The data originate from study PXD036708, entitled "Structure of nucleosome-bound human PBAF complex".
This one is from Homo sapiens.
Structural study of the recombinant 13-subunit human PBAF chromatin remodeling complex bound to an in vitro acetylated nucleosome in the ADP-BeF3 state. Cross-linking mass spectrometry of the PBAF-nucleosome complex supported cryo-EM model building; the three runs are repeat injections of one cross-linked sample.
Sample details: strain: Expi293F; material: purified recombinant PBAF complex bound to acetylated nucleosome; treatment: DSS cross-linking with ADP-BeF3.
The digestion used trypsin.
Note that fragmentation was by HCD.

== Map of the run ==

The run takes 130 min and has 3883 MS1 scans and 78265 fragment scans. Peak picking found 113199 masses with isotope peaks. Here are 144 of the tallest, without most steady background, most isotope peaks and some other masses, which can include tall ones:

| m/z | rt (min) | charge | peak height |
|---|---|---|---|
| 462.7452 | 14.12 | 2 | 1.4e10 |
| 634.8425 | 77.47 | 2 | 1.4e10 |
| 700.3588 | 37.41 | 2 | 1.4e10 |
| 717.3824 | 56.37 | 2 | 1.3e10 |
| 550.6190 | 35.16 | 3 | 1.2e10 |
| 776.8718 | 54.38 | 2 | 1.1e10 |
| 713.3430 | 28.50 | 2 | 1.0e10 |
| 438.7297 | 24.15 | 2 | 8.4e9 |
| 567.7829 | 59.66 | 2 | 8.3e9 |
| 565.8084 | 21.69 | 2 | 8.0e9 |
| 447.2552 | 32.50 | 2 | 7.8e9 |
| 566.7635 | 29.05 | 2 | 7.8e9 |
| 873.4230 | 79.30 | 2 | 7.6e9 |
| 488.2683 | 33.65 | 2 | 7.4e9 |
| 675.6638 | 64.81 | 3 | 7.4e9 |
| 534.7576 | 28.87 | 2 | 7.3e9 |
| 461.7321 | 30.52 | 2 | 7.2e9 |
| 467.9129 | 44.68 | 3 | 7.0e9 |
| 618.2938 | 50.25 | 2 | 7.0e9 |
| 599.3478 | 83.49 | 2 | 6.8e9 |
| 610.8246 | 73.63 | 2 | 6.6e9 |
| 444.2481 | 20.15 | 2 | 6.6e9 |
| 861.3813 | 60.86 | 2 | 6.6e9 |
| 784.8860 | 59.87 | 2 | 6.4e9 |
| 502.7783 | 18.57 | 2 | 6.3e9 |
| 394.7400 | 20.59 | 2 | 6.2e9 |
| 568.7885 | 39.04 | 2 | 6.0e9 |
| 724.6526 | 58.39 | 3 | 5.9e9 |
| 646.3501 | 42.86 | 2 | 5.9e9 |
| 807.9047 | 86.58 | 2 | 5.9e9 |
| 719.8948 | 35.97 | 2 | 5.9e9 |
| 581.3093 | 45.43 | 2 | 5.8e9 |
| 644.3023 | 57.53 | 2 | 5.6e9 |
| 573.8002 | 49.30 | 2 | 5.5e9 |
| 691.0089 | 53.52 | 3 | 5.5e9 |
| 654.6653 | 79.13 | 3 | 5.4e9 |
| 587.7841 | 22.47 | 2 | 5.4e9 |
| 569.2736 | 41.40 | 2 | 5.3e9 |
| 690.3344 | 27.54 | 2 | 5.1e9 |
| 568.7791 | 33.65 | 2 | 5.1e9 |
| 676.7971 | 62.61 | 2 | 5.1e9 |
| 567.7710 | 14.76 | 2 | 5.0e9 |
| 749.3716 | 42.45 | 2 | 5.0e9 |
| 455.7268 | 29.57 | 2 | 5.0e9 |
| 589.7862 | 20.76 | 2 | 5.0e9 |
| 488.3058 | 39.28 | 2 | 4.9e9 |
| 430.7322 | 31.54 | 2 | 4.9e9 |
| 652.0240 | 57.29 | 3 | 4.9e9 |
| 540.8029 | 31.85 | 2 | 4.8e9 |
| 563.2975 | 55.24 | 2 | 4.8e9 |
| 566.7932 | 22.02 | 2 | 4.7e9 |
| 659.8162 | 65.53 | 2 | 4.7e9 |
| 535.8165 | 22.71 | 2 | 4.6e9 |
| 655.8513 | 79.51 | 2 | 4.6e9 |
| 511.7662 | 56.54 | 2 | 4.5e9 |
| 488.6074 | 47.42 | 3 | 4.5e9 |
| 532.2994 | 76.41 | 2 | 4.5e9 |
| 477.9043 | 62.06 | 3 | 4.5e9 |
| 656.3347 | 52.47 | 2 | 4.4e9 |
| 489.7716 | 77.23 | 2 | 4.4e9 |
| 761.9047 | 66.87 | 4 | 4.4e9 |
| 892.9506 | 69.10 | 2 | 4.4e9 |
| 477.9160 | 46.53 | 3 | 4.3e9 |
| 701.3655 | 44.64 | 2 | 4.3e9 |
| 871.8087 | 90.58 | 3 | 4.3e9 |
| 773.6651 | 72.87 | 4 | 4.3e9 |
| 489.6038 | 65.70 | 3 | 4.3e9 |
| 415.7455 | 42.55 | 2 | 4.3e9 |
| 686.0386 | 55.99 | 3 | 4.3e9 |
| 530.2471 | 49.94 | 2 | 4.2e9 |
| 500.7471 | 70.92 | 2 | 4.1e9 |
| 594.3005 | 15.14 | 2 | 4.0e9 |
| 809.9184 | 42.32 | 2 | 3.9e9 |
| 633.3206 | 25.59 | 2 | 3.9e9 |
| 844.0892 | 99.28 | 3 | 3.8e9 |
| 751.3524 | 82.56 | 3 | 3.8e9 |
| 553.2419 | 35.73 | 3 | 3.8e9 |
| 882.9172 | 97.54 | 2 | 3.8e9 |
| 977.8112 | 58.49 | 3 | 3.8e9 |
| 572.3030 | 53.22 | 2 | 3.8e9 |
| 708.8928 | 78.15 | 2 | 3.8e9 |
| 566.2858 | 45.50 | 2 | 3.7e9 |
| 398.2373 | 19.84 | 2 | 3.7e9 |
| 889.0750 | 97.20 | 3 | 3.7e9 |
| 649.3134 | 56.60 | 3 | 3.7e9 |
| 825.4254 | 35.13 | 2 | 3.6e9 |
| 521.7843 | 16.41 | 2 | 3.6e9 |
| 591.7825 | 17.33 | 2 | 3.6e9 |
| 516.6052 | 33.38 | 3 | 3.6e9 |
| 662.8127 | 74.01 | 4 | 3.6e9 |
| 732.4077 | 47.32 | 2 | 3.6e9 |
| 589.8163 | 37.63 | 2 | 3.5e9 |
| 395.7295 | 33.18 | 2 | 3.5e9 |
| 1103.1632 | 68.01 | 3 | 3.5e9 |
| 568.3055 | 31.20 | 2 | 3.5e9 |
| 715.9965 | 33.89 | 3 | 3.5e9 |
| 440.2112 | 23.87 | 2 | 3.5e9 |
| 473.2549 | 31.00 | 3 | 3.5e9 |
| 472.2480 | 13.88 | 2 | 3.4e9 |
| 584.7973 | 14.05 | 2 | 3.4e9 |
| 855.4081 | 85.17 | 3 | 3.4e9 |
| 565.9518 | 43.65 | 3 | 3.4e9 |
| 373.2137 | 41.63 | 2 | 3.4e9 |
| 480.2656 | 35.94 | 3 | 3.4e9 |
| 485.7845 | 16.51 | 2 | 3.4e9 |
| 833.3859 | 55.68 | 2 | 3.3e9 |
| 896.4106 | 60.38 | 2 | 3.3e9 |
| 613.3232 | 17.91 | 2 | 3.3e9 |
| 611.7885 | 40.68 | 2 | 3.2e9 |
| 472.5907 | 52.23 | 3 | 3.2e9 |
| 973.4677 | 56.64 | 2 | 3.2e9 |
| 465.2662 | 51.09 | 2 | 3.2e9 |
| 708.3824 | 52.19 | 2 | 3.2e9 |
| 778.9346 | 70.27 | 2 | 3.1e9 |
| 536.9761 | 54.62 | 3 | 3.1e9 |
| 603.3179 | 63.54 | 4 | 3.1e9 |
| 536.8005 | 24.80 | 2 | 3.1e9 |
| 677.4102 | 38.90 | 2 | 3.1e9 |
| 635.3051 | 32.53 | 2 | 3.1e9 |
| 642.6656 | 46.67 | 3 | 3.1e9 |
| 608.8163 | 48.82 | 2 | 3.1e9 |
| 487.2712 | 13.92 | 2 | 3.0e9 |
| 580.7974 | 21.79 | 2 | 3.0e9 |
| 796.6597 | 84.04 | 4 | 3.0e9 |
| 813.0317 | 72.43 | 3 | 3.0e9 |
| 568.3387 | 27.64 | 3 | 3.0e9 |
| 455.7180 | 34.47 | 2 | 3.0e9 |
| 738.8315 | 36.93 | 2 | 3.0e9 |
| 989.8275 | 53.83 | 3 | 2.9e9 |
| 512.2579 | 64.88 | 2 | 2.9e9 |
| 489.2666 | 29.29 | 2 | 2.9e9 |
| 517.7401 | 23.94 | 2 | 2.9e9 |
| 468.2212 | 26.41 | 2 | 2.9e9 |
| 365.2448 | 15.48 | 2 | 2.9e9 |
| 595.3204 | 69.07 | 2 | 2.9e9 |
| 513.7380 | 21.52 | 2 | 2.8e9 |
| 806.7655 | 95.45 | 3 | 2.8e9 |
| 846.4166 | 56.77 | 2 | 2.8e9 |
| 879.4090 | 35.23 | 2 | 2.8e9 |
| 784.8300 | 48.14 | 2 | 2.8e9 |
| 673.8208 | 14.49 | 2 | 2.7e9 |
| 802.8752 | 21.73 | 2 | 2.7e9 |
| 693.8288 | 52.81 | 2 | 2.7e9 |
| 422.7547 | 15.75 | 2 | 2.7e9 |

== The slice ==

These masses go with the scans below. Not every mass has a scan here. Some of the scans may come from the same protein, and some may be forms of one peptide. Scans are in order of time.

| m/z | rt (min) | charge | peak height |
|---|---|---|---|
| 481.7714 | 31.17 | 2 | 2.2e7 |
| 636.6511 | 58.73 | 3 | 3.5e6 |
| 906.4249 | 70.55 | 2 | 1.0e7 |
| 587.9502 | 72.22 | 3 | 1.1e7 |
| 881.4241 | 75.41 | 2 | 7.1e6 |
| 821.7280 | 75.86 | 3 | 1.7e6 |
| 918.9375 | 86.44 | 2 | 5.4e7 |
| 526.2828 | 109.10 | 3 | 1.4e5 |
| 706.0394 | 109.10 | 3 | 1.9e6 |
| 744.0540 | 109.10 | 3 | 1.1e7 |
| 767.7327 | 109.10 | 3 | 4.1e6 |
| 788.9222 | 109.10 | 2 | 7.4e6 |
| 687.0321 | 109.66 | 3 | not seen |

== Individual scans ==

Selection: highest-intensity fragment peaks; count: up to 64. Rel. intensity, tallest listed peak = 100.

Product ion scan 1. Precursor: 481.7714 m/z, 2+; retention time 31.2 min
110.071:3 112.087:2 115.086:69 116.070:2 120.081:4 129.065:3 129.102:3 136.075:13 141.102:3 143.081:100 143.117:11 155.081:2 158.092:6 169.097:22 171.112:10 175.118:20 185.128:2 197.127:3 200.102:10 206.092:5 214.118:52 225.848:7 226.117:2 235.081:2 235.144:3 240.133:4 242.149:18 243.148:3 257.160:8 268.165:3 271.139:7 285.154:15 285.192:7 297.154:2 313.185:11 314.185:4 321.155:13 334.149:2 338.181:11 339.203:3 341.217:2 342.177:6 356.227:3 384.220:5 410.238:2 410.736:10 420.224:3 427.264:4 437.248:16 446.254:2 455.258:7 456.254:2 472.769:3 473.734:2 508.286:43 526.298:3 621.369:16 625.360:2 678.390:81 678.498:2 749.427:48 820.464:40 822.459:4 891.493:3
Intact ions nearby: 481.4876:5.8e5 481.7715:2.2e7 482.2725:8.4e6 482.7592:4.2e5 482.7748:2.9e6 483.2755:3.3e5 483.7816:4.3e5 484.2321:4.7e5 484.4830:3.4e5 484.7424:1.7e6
Assigned peaks: 175.12 is y(1), 338.18 is y(2), 437.25 is y(3), 508.29 is y(4), 621.37 is y(5), 678.39 is y(6), 749.43 is y(7), 820.46 is y(8), 410.74 is y(8)++, 891.49 is y(9), 446.25 is y(9)++, 143.08 is b(2), 214.12 is b(3), 285.15 is b(4), 342.18 is b(5), 455.26 is b(6), 526.30 is b(7), 625.36 is b(8), 158.09 is y(1)-NH3, 321.16 is y(2)-NH3, 420.22 is y(3)-NH3, 115.09 is a(2), 257.16 is a(4), 427.26 is a(6), 472.77 is precursor-H2O++, 129.07 is int AG, 143.12 is int GL-CO, 171.11 is int GL, 185.13 is int LA, 200.10 is int AAG, 242.15 is int AGL, 271.14 is int AAAG, 313.19 is int AAGL, 341.22 is int GLAV, 112.09 is imm(R-NH3), 136.08 is imm(Y)
Sequence: AAAAGLAVYR
Est. probability: 0.99

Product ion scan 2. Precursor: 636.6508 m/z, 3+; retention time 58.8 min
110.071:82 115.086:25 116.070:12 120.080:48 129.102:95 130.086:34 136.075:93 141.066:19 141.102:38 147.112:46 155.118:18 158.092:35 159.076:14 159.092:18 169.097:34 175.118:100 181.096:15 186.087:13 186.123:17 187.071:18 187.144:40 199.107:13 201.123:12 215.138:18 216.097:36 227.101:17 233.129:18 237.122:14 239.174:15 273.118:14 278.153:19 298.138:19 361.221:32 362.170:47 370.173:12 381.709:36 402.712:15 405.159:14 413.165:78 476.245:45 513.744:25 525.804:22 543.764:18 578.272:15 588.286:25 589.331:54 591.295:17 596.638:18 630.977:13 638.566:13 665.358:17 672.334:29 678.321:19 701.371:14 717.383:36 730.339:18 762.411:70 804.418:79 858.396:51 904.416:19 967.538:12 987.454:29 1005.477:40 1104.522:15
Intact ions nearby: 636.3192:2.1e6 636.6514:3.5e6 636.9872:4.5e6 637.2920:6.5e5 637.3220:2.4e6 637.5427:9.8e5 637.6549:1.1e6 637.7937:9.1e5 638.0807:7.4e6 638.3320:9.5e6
Assigned peaks: 175.12 is y(1), 361.22 is y(3), 476.25 is y(4), 589.33 is y(5), 717.38 is y(6), 804.42 is y(7), 402.71 is y(7)++, 591.30 is b(4), 678.32 is b(5), 904.42 is b(7), 1005.48 is b(8), 1104.52 is b(9), 158.09 is y(1)-NH3, 987.45 is b(8)-H2O, 543.76 is b(9)-H2O++, 630.98 is precursor-NH3+++, 120.08 is imm(F), 159.09 is imm(W)
Sequence: KFWESPETVSQLDSVR
Est. probability: 0.99

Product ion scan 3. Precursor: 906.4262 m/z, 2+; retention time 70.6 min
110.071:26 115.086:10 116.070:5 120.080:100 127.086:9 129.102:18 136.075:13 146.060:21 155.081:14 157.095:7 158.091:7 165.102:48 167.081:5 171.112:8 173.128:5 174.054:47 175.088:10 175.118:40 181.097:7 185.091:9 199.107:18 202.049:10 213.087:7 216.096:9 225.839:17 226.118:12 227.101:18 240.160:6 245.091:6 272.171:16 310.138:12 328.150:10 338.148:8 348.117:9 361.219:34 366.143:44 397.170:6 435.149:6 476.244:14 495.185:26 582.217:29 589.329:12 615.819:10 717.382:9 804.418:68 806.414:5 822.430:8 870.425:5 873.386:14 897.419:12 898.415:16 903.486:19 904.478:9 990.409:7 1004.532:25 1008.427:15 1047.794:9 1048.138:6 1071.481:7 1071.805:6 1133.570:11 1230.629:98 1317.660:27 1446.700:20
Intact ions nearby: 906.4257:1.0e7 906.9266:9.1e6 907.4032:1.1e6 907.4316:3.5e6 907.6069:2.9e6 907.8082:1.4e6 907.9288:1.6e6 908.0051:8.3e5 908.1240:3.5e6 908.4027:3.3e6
Against scan 2, the neutral mass is about 96.09 Da lighter. Shared peaks include scan 2's y(1), y(3), y(4), y(5), y(6) and y(7). Moved by the same mass: scan 2's b(5) to 582.22 (b(4) here), b(9) to 1008.43 (b(8) here).
Assigned peaks: 175.12 is y(1), 361.22 is y(3), 476.24 is y(4), 589.33 is y(5), 717.38 is y(6), 804.42 is y(7), 903.49 is y(8), 1004.53 is y(9), 1133.57 is y(10), 1230.63 is y(11), 615.82 is y(11)++, 1317.66 is y(12), 1446.70 is y(13), 366.14 is b(2), 495.19 is b(3), 582.22 is b(4), 1008.43 is b(8), 158.09 is y(1)-NH3, 990.41 is b(8)-H2O, 338.15 is a(2), 897.42 is precursor-H2O++, 157.10 is int SP-CO, 167.08 is int SP-H2O, 185.09 is int SP, 199.11 is int PE-CO, 216.10 is int SQ, 227.10 is int PE, 310.14 is int PET-H2O, 328.15 is int PET, 348.12 is int W(diox)E, 435.15 is int W(diox)ES, 120.08 is imm(F)
Sequence: FW(diox)ESPETVSQLDSVR
Est. probability: 0.90

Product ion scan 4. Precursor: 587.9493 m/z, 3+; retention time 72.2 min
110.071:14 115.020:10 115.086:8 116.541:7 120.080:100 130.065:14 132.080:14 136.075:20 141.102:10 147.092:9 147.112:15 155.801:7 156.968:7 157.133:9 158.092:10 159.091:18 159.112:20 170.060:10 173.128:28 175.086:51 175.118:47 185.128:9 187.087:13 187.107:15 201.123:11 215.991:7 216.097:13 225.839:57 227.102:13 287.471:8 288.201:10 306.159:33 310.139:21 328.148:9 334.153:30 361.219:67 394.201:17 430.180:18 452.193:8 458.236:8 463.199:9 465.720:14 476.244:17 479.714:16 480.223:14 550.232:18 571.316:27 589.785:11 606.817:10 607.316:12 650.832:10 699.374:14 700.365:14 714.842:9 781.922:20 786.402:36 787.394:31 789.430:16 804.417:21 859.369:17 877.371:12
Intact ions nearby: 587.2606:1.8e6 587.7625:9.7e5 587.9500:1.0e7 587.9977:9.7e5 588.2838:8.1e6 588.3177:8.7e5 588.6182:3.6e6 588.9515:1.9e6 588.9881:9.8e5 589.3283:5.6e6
Assigned peaks: none made
Sequence: not identified

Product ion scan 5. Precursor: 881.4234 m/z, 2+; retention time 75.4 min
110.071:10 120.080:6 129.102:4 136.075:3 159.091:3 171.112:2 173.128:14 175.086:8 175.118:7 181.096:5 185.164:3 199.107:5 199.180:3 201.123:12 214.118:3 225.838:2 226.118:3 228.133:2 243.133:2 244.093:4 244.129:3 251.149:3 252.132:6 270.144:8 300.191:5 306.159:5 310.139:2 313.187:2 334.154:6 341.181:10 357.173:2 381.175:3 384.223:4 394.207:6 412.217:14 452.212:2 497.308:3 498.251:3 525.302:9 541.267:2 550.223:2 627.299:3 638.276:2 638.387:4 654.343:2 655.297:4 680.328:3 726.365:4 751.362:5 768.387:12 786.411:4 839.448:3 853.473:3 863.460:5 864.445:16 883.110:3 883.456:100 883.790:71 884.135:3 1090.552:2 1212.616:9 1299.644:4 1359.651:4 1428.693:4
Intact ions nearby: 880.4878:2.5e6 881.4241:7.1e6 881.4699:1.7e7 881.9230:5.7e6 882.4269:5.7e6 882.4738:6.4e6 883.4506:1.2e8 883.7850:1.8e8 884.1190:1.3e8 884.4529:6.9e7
Assigned peaks: 175.12 is y(1), 786.41 is y(7), 1212.62 is y(11), 1299.64 is y(12), 1428.69 is y(13), 334.15 is b(2), 550.22 is b(4), 306.16 is a(2), 120.08 is imm(F), 159.09 is imm(W)
Sequence: FWESPETVSQLD(-h2o)SVR
Est. probability: 0.15
Alternative assignments: FWESPETVSQLDS(-h2o)VR - 0.10; FWESPETVS(-h2o)QLDSVR - 0.10; something unlisted - 0.65
Same sequence; the site is what is uncertain.

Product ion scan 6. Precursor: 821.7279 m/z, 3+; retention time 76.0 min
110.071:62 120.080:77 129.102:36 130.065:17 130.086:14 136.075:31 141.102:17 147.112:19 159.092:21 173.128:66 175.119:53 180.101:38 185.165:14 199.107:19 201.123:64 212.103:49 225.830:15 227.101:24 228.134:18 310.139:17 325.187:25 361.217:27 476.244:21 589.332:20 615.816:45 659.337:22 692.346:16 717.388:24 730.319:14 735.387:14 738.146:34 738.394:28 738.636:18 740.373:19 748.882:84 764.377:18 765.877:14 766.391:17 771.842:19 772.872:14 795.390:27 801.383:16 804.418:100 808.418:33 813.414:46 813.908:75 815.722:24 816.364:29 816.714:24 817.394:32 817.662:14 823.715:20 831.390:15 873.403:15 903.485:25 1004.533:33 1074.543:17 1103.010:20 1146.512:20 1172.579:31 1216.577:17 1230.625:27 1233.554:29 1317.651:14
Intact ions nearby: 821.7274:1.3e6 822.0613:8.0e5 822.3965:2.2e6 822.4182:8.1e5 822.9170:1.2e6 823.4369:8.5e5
Assigned peaks: 175.12 is y(1), 361.22 is y(3), 476.24 is y(4), 589.33 is y(5), 717.39 is y(6), 804.42 is y(7), 903.49 is y(8), 1004.53 is y(9), 1230.63 is y(11), 615.82 is y(11)++, 1317.65 is y(12), 659.34 is y(12)++, 764.38 is y(20)+++, 831.39 is b(8), 1146.51 is b(10), 1233.55 is b(11), 730.32 is b(13)++, 771.84 is b(14)-H2O++, 815.72 is precursor-H2O+++, 212.10 is int GGP, 120.08 is imm(F), 159.09 is imm(W)
Sequence: DGGPATK(cam)FWESPETVSQLDSVR
Est. probability: 0.35
Alternative assignments: (cam)-DGGPATKFWESPETVSQLDSVR - 0.25; D(cam)GGPATKFWESPETVSQLDSVR - 0.05; something unlisted - 0.35
Same sequence; the site is what is uncertain.

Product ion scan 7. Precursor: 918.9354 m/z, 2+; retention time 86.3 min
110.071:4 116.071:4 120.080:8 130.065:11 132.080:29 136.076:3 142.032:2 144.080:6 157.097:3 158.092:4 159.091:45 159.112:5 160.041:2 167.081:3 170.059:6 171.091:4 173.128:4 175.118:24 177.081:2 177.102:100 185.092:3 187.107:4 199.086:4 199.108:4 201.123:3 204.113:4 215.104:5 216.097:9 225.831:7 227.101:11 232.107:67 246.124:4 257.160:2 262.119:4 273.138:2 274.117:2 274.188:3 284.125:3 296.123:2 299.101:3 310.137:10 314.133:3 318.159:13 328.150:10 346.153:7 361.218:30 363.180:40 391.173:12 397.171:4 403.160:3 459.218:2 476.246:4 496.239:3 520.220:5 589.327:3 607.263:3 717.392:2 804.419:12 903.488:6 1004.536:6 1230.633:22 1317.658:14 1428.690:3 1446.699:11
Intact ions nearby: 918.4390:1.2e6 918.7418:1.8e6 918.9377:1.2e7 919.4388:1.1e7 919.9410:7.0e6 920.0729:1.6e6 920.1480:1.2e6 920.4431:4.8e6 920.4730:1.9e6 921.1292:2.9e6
Compared with scan 3, the neutral mass is about 25.02 Da heavier. Shared peaks include that scan's y(5), y(6), y(7), y(8), y(9), y(11), y(12) and y(13).
Assigned peaks: 175.12 is y(1), 274.19 is y(2), 361.22 is y(3), 476.25 is y(4), 589.33 is y(5), 717.39 is y(6), 804.42 is y(7), 903.49 is y(8), 1004.54 is y(9), 1230.63 is y(11), 1317.66 is y(12), 1446.70 is y(13), 391.17 is b(2), 520.22 is b(3), 158.09 is y(1)-NH3, 257.16 is y(2)-NH3, 459.22 is y(4)-NH3, 1428.69 is y(13)-H2O, 177.10 is a(1), 363.18 is a(2), 157.10 is int SP-CO, 159.11 is int VS-CO, 167.08 is int SP-H2O, 173.13 is int TV-CO, 185.09 is int SP, 187.11 is int VS, 199.11 is int PE-CO, 201.12 is int TV, 216.10 is int SQ, 227.10 is int PE, 296.12 is int ESP-H2O, 310.14 is int PET-H2O, 314.13 is int ESP, 328.15 is int PET, 403.16 is int WES, 120.08 is imm(F), 159.09 is imm(W)
Sequence: (cam)-FWESPETVSQLDSVR
Est. probability: 0.70
Alternative assignments: something unlisted - 0.30

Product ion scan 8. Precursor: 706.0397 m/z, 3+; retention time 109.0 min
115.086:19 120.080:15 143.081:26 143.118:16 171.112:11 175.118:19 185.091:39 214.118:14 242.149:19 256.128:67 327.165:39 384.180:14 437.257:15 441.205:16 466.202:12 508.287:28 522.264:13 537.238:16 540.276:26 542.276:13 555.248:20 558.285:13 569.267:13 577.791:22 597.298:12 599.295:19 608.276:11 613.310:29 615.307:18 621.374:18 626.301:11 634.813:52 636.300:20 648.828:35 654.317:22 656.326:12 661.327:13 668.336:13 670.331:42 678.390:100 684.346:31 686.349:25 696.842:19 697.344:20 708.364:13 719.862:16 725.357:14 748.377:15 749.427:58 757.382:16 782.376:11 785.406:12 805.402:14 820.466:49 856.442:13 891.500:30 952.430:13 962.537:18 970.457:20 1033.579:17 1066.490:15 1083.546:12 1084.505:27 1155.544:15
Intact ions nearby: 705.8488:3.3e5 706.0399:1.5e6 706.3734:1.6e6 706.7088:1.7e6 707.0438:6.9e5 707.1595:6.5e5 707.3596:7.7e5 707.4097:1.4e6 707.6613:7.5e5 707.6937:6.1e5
Relative to scan 1, the neutral mass is about 1153.57 Da heavier. Recurring here: that scan's y(1), y(4), y(5), y(6), y(7), y(8) and y(9).
Assigned peaks: 175.12 is y(1), 508.29 is y(4), 621.37 is y(5), 678.39 is y(6), 749.43 is y(7), 820.47 is y(8), 891.50 is y(9), 962.54 is y(10), 1033.58 is y(11), 441.21 is b(6), 540.28 is b(7), 597.30 is b(8), 668.34 is b(9), 970.46 is b(13), 1083.55 is b(14), 522.26 is b(7)-H2O, 214.12 is int AAA, 242.15 is int GIA, 256.13 is int PGT, 327.17 is int PGTA
Sequence: GGPGTAVGATGSGIAAAAAGLAVYR
Est. probability: 0.99

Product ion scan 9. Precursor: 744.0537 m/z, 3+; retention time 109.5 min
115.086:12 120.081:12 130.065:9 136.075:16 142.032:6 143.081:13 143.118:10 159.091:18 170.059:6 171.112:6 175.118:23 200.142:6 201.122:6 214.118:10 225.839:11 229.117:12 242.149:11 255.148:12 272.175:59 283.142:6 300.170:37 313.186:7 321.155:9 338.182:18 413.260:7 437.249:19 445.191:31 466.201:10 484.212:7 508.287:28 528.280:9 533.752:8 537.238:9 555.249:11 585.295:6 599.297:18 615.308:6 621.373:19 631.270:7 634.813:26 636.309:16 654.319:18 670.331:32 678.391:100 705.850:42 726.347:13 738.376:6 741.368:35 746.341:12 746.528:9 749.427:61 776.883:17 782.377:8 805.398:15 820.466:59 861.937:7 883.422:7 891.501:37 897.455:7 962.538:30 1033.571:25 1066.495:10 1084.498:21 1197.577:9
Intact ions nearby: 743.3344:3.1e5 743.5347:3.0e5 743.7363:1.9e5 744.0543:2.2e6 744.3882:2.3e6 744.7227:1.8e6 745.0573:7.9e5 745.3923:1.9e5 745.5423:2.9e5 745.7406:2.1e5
Against scan 8, the neutral mass is about 114.04 Da heavier. The two peak together, so the shorter may have broken off the longer in the ion source. Recurring here: that scan's y(4), y(5), y(6), y(7), y(8), y(9), y(10) and y(11). Shifted by that mass: scan 8's b(6) to 555.25 (b(8) here), b(7) to 654.32 (b(9) here), b(9) to 782.38 (b(11) here), b(13) to 1084.50 (b(15) here), b(14) to 1197.58 (b(16) here).
Assigned peaks: 175.12 is y(1), 338.18 is y(2), 437.25 is y(3), 508.29 is y(4), 621.37 is y(5), 678.39 is y(6), 749.43 is y(7), 820.47 is y(8), 891.50 is y(9), 962.54 is y(10), 1033.57 is y(11), 484.21 is b(7), 555.25 is b(8), 654.32 is b(9), 782.38 is b(11), 883.42 is b(12), 1084.50 is b(15), 1197.58 is b(16), 321.16 is y(2)-NH3, 466.20 is b(7)-H2O, 537.24 is b(8)-H2O, 636.31 is b(9)-H2O, 1066.50 is b(15)-H2O, 738.38 is precursor-NH3+++, 115.09 is int AA-CO, 143.08 is int AA, 143.12 is int AV-CO, 171.11 is int AV, 214.12 is int AAA, 242.15 is int GIA, 313.19 is int GIAA, 136.08 is imm(Y)
Sequence: GGGGPGTAVGATGSGIAAAAAGLAVYR
Est. probability: 0.99

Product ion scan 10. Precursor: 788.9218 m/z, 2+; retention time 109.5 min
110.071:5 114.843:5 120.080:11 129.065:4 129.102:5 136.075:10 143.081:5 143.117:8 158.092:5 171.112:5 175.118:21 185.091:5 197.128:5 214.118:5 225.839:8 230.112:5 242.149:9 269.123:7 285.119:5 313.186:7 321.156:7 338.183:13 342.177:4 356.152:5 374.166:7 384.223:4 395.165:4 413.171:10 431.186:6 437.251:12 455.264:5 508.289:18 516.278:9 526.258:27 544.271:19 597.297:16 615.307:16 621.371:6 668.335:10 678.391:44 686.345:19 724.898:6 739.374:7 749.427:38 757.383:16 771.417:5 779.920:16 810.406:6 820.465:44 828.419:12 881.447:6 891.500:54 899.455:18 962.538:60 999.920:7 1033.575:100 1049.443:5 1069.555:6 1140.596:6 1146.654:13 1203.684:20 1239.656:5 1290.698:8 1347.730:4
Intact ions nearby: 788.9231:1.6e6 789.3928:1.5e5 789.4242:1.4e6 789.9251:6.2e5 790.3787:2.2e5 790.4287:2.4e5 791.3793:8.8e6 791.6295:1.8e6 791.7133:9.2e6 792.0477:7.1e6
Against scan 8, the neutral mass is about 539.27 Da lighter. The two peak together, so the shorter may have broken off the longer in the ion source. Shared peaks include scan 8's y(4), y(5), y(6), y(7), y(8), y(9), y(10) and y(11). Moved by the same mass: scan 8's b(9) to 129.07 (b(2) here), b(13) to 431.19 (b(6) here), b(14) to 544.27 (b(7) here).
Assigned peaks: 175.12 is y(1), 338.18 is y(2), 437.25 is y(3), 508.29 is y(4), 621.37 is y(5), 678.39 is y(6), 749.43 is y(7), 820.47 is y(8), 891.50 is y(9), 962.54 is y(10), 1033.58 is y(11), 1146.65 is y(12), 1203.68 is y(13), 1347.73 is y(15), 724.90 is y(16)++, 129.07 is b(2), 230.11 is b(3), 374.17 is b(5), 431.19 is b(6), 544.27 is b(7), 615.31 is b(8), 686.35 is b(9), 757.38 is b(10), 828.42 is b(11), 899.46 is b(12), 1069.56 is b(14), 1140.60 is b(15), 1239.66 is b(16), 158.09 is y(1)-NH3, 321.16 is y(2)-NH3, 269.12 is b(4)-H2O, 356.15 is b(5)-H2O, 413.17 is b(6)-H2O, 526.26 is b(7)-H2O, 597.30 is b(8)-H2O, 668.34 is b(9)-H2O, 739.37 is b(10)-H2O, 810.41 is b(11)-H2O, 881.45 is b(12)-H2O, 516.28 is a(7), 779.92 is precursor-H2O++, 143.08 is int AA, 143.12 is int GI-CO, 171.11 is int GI, 214.12 is int AAA, 242.15 is int GIA, 313.19 is int GIAA, 136.08 is imm(Y)
Sequence: GATGSGIAAAAAGLAVYR
Est. probability: 0.99

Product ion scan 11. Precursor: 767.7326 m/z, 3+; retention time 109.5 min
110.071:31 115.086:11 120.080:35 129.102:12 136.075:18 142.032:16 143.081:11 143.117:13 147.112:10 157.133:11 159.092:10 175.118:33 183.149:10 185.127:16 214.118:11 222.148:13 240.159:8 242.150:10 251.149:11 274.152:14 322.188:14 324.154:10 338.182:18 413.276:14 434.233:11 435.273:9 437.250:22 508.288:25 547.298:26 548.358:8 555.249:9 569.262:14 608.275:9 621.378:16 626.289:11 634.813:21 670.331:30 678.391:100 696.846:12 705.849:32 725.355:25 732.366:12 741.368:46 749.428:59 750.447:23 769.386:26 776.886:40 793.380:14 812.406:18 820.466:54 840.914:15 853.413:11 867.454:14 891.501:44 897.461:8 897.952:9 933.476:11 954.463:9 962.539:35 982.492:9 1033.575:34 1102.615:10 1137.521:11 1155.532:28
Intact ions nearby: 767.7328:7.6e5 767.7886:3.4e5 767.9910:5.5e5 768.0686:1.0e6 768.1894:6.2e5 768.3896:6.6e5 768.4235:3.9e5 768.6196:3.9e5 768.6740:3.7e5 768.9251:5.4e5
Against scan 9, the neutral mass is about 71.04 Da heavier. The two peak together, so the shorter may have broken off the longer in the ion source. The peaks in common include scan 9's y(3), y(4), y(6), y(7), y(8), y(9), y(10) and y(11). Shifted by that mass: scan 9's b(7) to 555.25 (b(8) here), b(8) to 626.29 (b(9) here), b(9) to 725.36 (b(10) here), b(11) to 853.41 (b(12) here), b(12) to 954.46 (b(13) here).
Assigned peaks: 175.12 is y(1), 338.18 is y(2), 437.25 is y(3), 508.29 is y(4), 678.39 is y(6), 749.43 is y(7), 820.47 is y(8), 891.50 is y(9), 962.54 is y(10), 1033.58 is y(11), 555.25 is b(8), 626.29 is b(9), 725.36 is b(10), 853.41 is b(12), 954.46 is b(13), 1155.53 is b(16), 608.28 is b(9)-H2O, 1137.52 is b(16)-H2O, 115.09 is int AA-CO, 143.08 is int AA, 157.13 is int IA-CO, 185.13 is int IA, 214.12 is int AAA, 242.15 is int GIA, 136.08 is imm(Y)
Sequence: AGGGGPGTAVGATGSGIAAAAAGLAVYR
Est. probability: 0.99

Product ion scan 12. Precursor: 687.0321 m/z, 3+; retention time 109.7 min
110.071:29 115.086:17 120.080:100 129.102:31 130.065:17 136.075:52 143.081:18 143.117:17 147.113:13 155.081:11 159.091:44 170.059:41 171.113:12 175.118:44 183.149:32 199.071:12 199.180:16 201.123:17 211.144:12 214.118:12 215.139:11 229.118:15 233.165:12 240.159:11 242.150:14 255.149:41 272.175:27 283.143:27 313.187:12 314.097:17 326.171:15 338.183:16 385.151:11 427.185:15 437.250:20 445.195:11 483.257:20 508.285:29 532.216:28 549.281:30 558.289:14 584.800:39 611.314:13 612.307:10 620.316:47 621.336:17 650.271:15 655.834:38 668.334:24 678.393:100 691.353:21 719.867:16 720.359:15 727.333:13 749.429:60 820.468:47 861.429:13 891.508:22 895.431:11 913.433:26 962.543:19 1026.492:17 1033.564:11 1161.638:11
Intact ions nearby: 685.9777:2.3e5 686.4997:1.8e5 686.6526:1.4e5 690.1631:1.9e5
Relative to scan 8, this peptide measures about 57.02 Da lighter. Shared peaks include scan 8's y(1), y(4), y(6), y(7), y(8), y(9), y(10) and y(11). Shifted by that mass: scan 8's b(7) to 483.26 (b(6) here), b(9) to 611.31 (b(8) here), b(13) to 913.43 (b(12) here).
Assigned peaks: 175.12 is y(1), 338.18 is y(2), 437.25 is y(3), 508.29 is y(4), 678.39 is y(6), 749.43 is y(7), 820.47 is y(8), 891.51 is y(9), 962.54 is y(10), 1033.56 is y(11), 155.08 is b(2), 483.26 is b(6), 611.31 is b(8), 913.43 is b(12), 895.43 is b(12)-H2O, 214.12 is int AAA, 242.15 is int GIA, 313.19 is int GIAA, 136.08 is imm(Y)
Sequence: GPGTAVGATGSGIAAAAAGLAVYR
Est. probability: 0.98

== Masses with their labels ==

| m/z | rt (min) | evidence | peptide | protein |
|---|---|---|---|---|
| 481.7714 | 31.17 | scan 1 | AAAAGLAVYR | SMARCC1 |
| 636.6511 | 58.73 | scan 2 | KFWESPETVSQLDSVR | SMARCC1 |
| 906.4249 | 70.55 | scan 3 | FW(diox)ESPETVSQLDSVR | SMARCC1 |
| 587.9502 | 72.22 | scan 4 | unlabelled | - |
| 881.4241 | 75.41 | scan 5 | FWESPETVSQLD(-h2o)SVR (only a guess) | SMARCC1, if the peptide is right |
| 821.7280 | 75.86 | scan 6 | DGGPATK(cam)FWESPETVSQLDSVR (only a guess) | SMARCC1, if the peptide is right |
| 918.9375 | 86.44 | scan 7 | (cam)-FWESPETVSQLDSVR (uncertain) | SMARCC1, if the peptide is right |
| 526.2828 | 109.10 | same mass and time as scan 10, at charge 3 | GATGSGIAAAAAGLAVYR | SMARCC1 |
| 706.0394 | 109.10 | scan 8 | GGPGTAVGATGSGIAAAAAGLAVYR | SMARCC1 |
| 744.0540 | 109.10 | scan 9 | GGGGPGTAVGATGSGIAAAAAGLAVYR | SMARCC1 |
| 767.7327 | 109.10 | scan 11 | AGGGGPGTAVGATGSGIAAAAAGLAVYR | SMARCC1 |
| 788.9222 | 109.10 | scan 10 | GATGSGIAAAAAGLAVYR | SMARCC1 |
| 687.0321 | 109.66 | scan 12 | GPGTAVGATGSGIAAAAAGLAVYR | SMARCC1 |

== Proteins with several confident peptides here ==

- Scans 1, 2, 3, 8, 9, 10, 11 and 12: 8 peptides of SWI/SNF complex subunit SMARCC1 (SMARCC1, Q92922). These scans cover residues 5-32 and 41-56 of its 1105 residues. Scans 5, 6 and 7 may belong here too.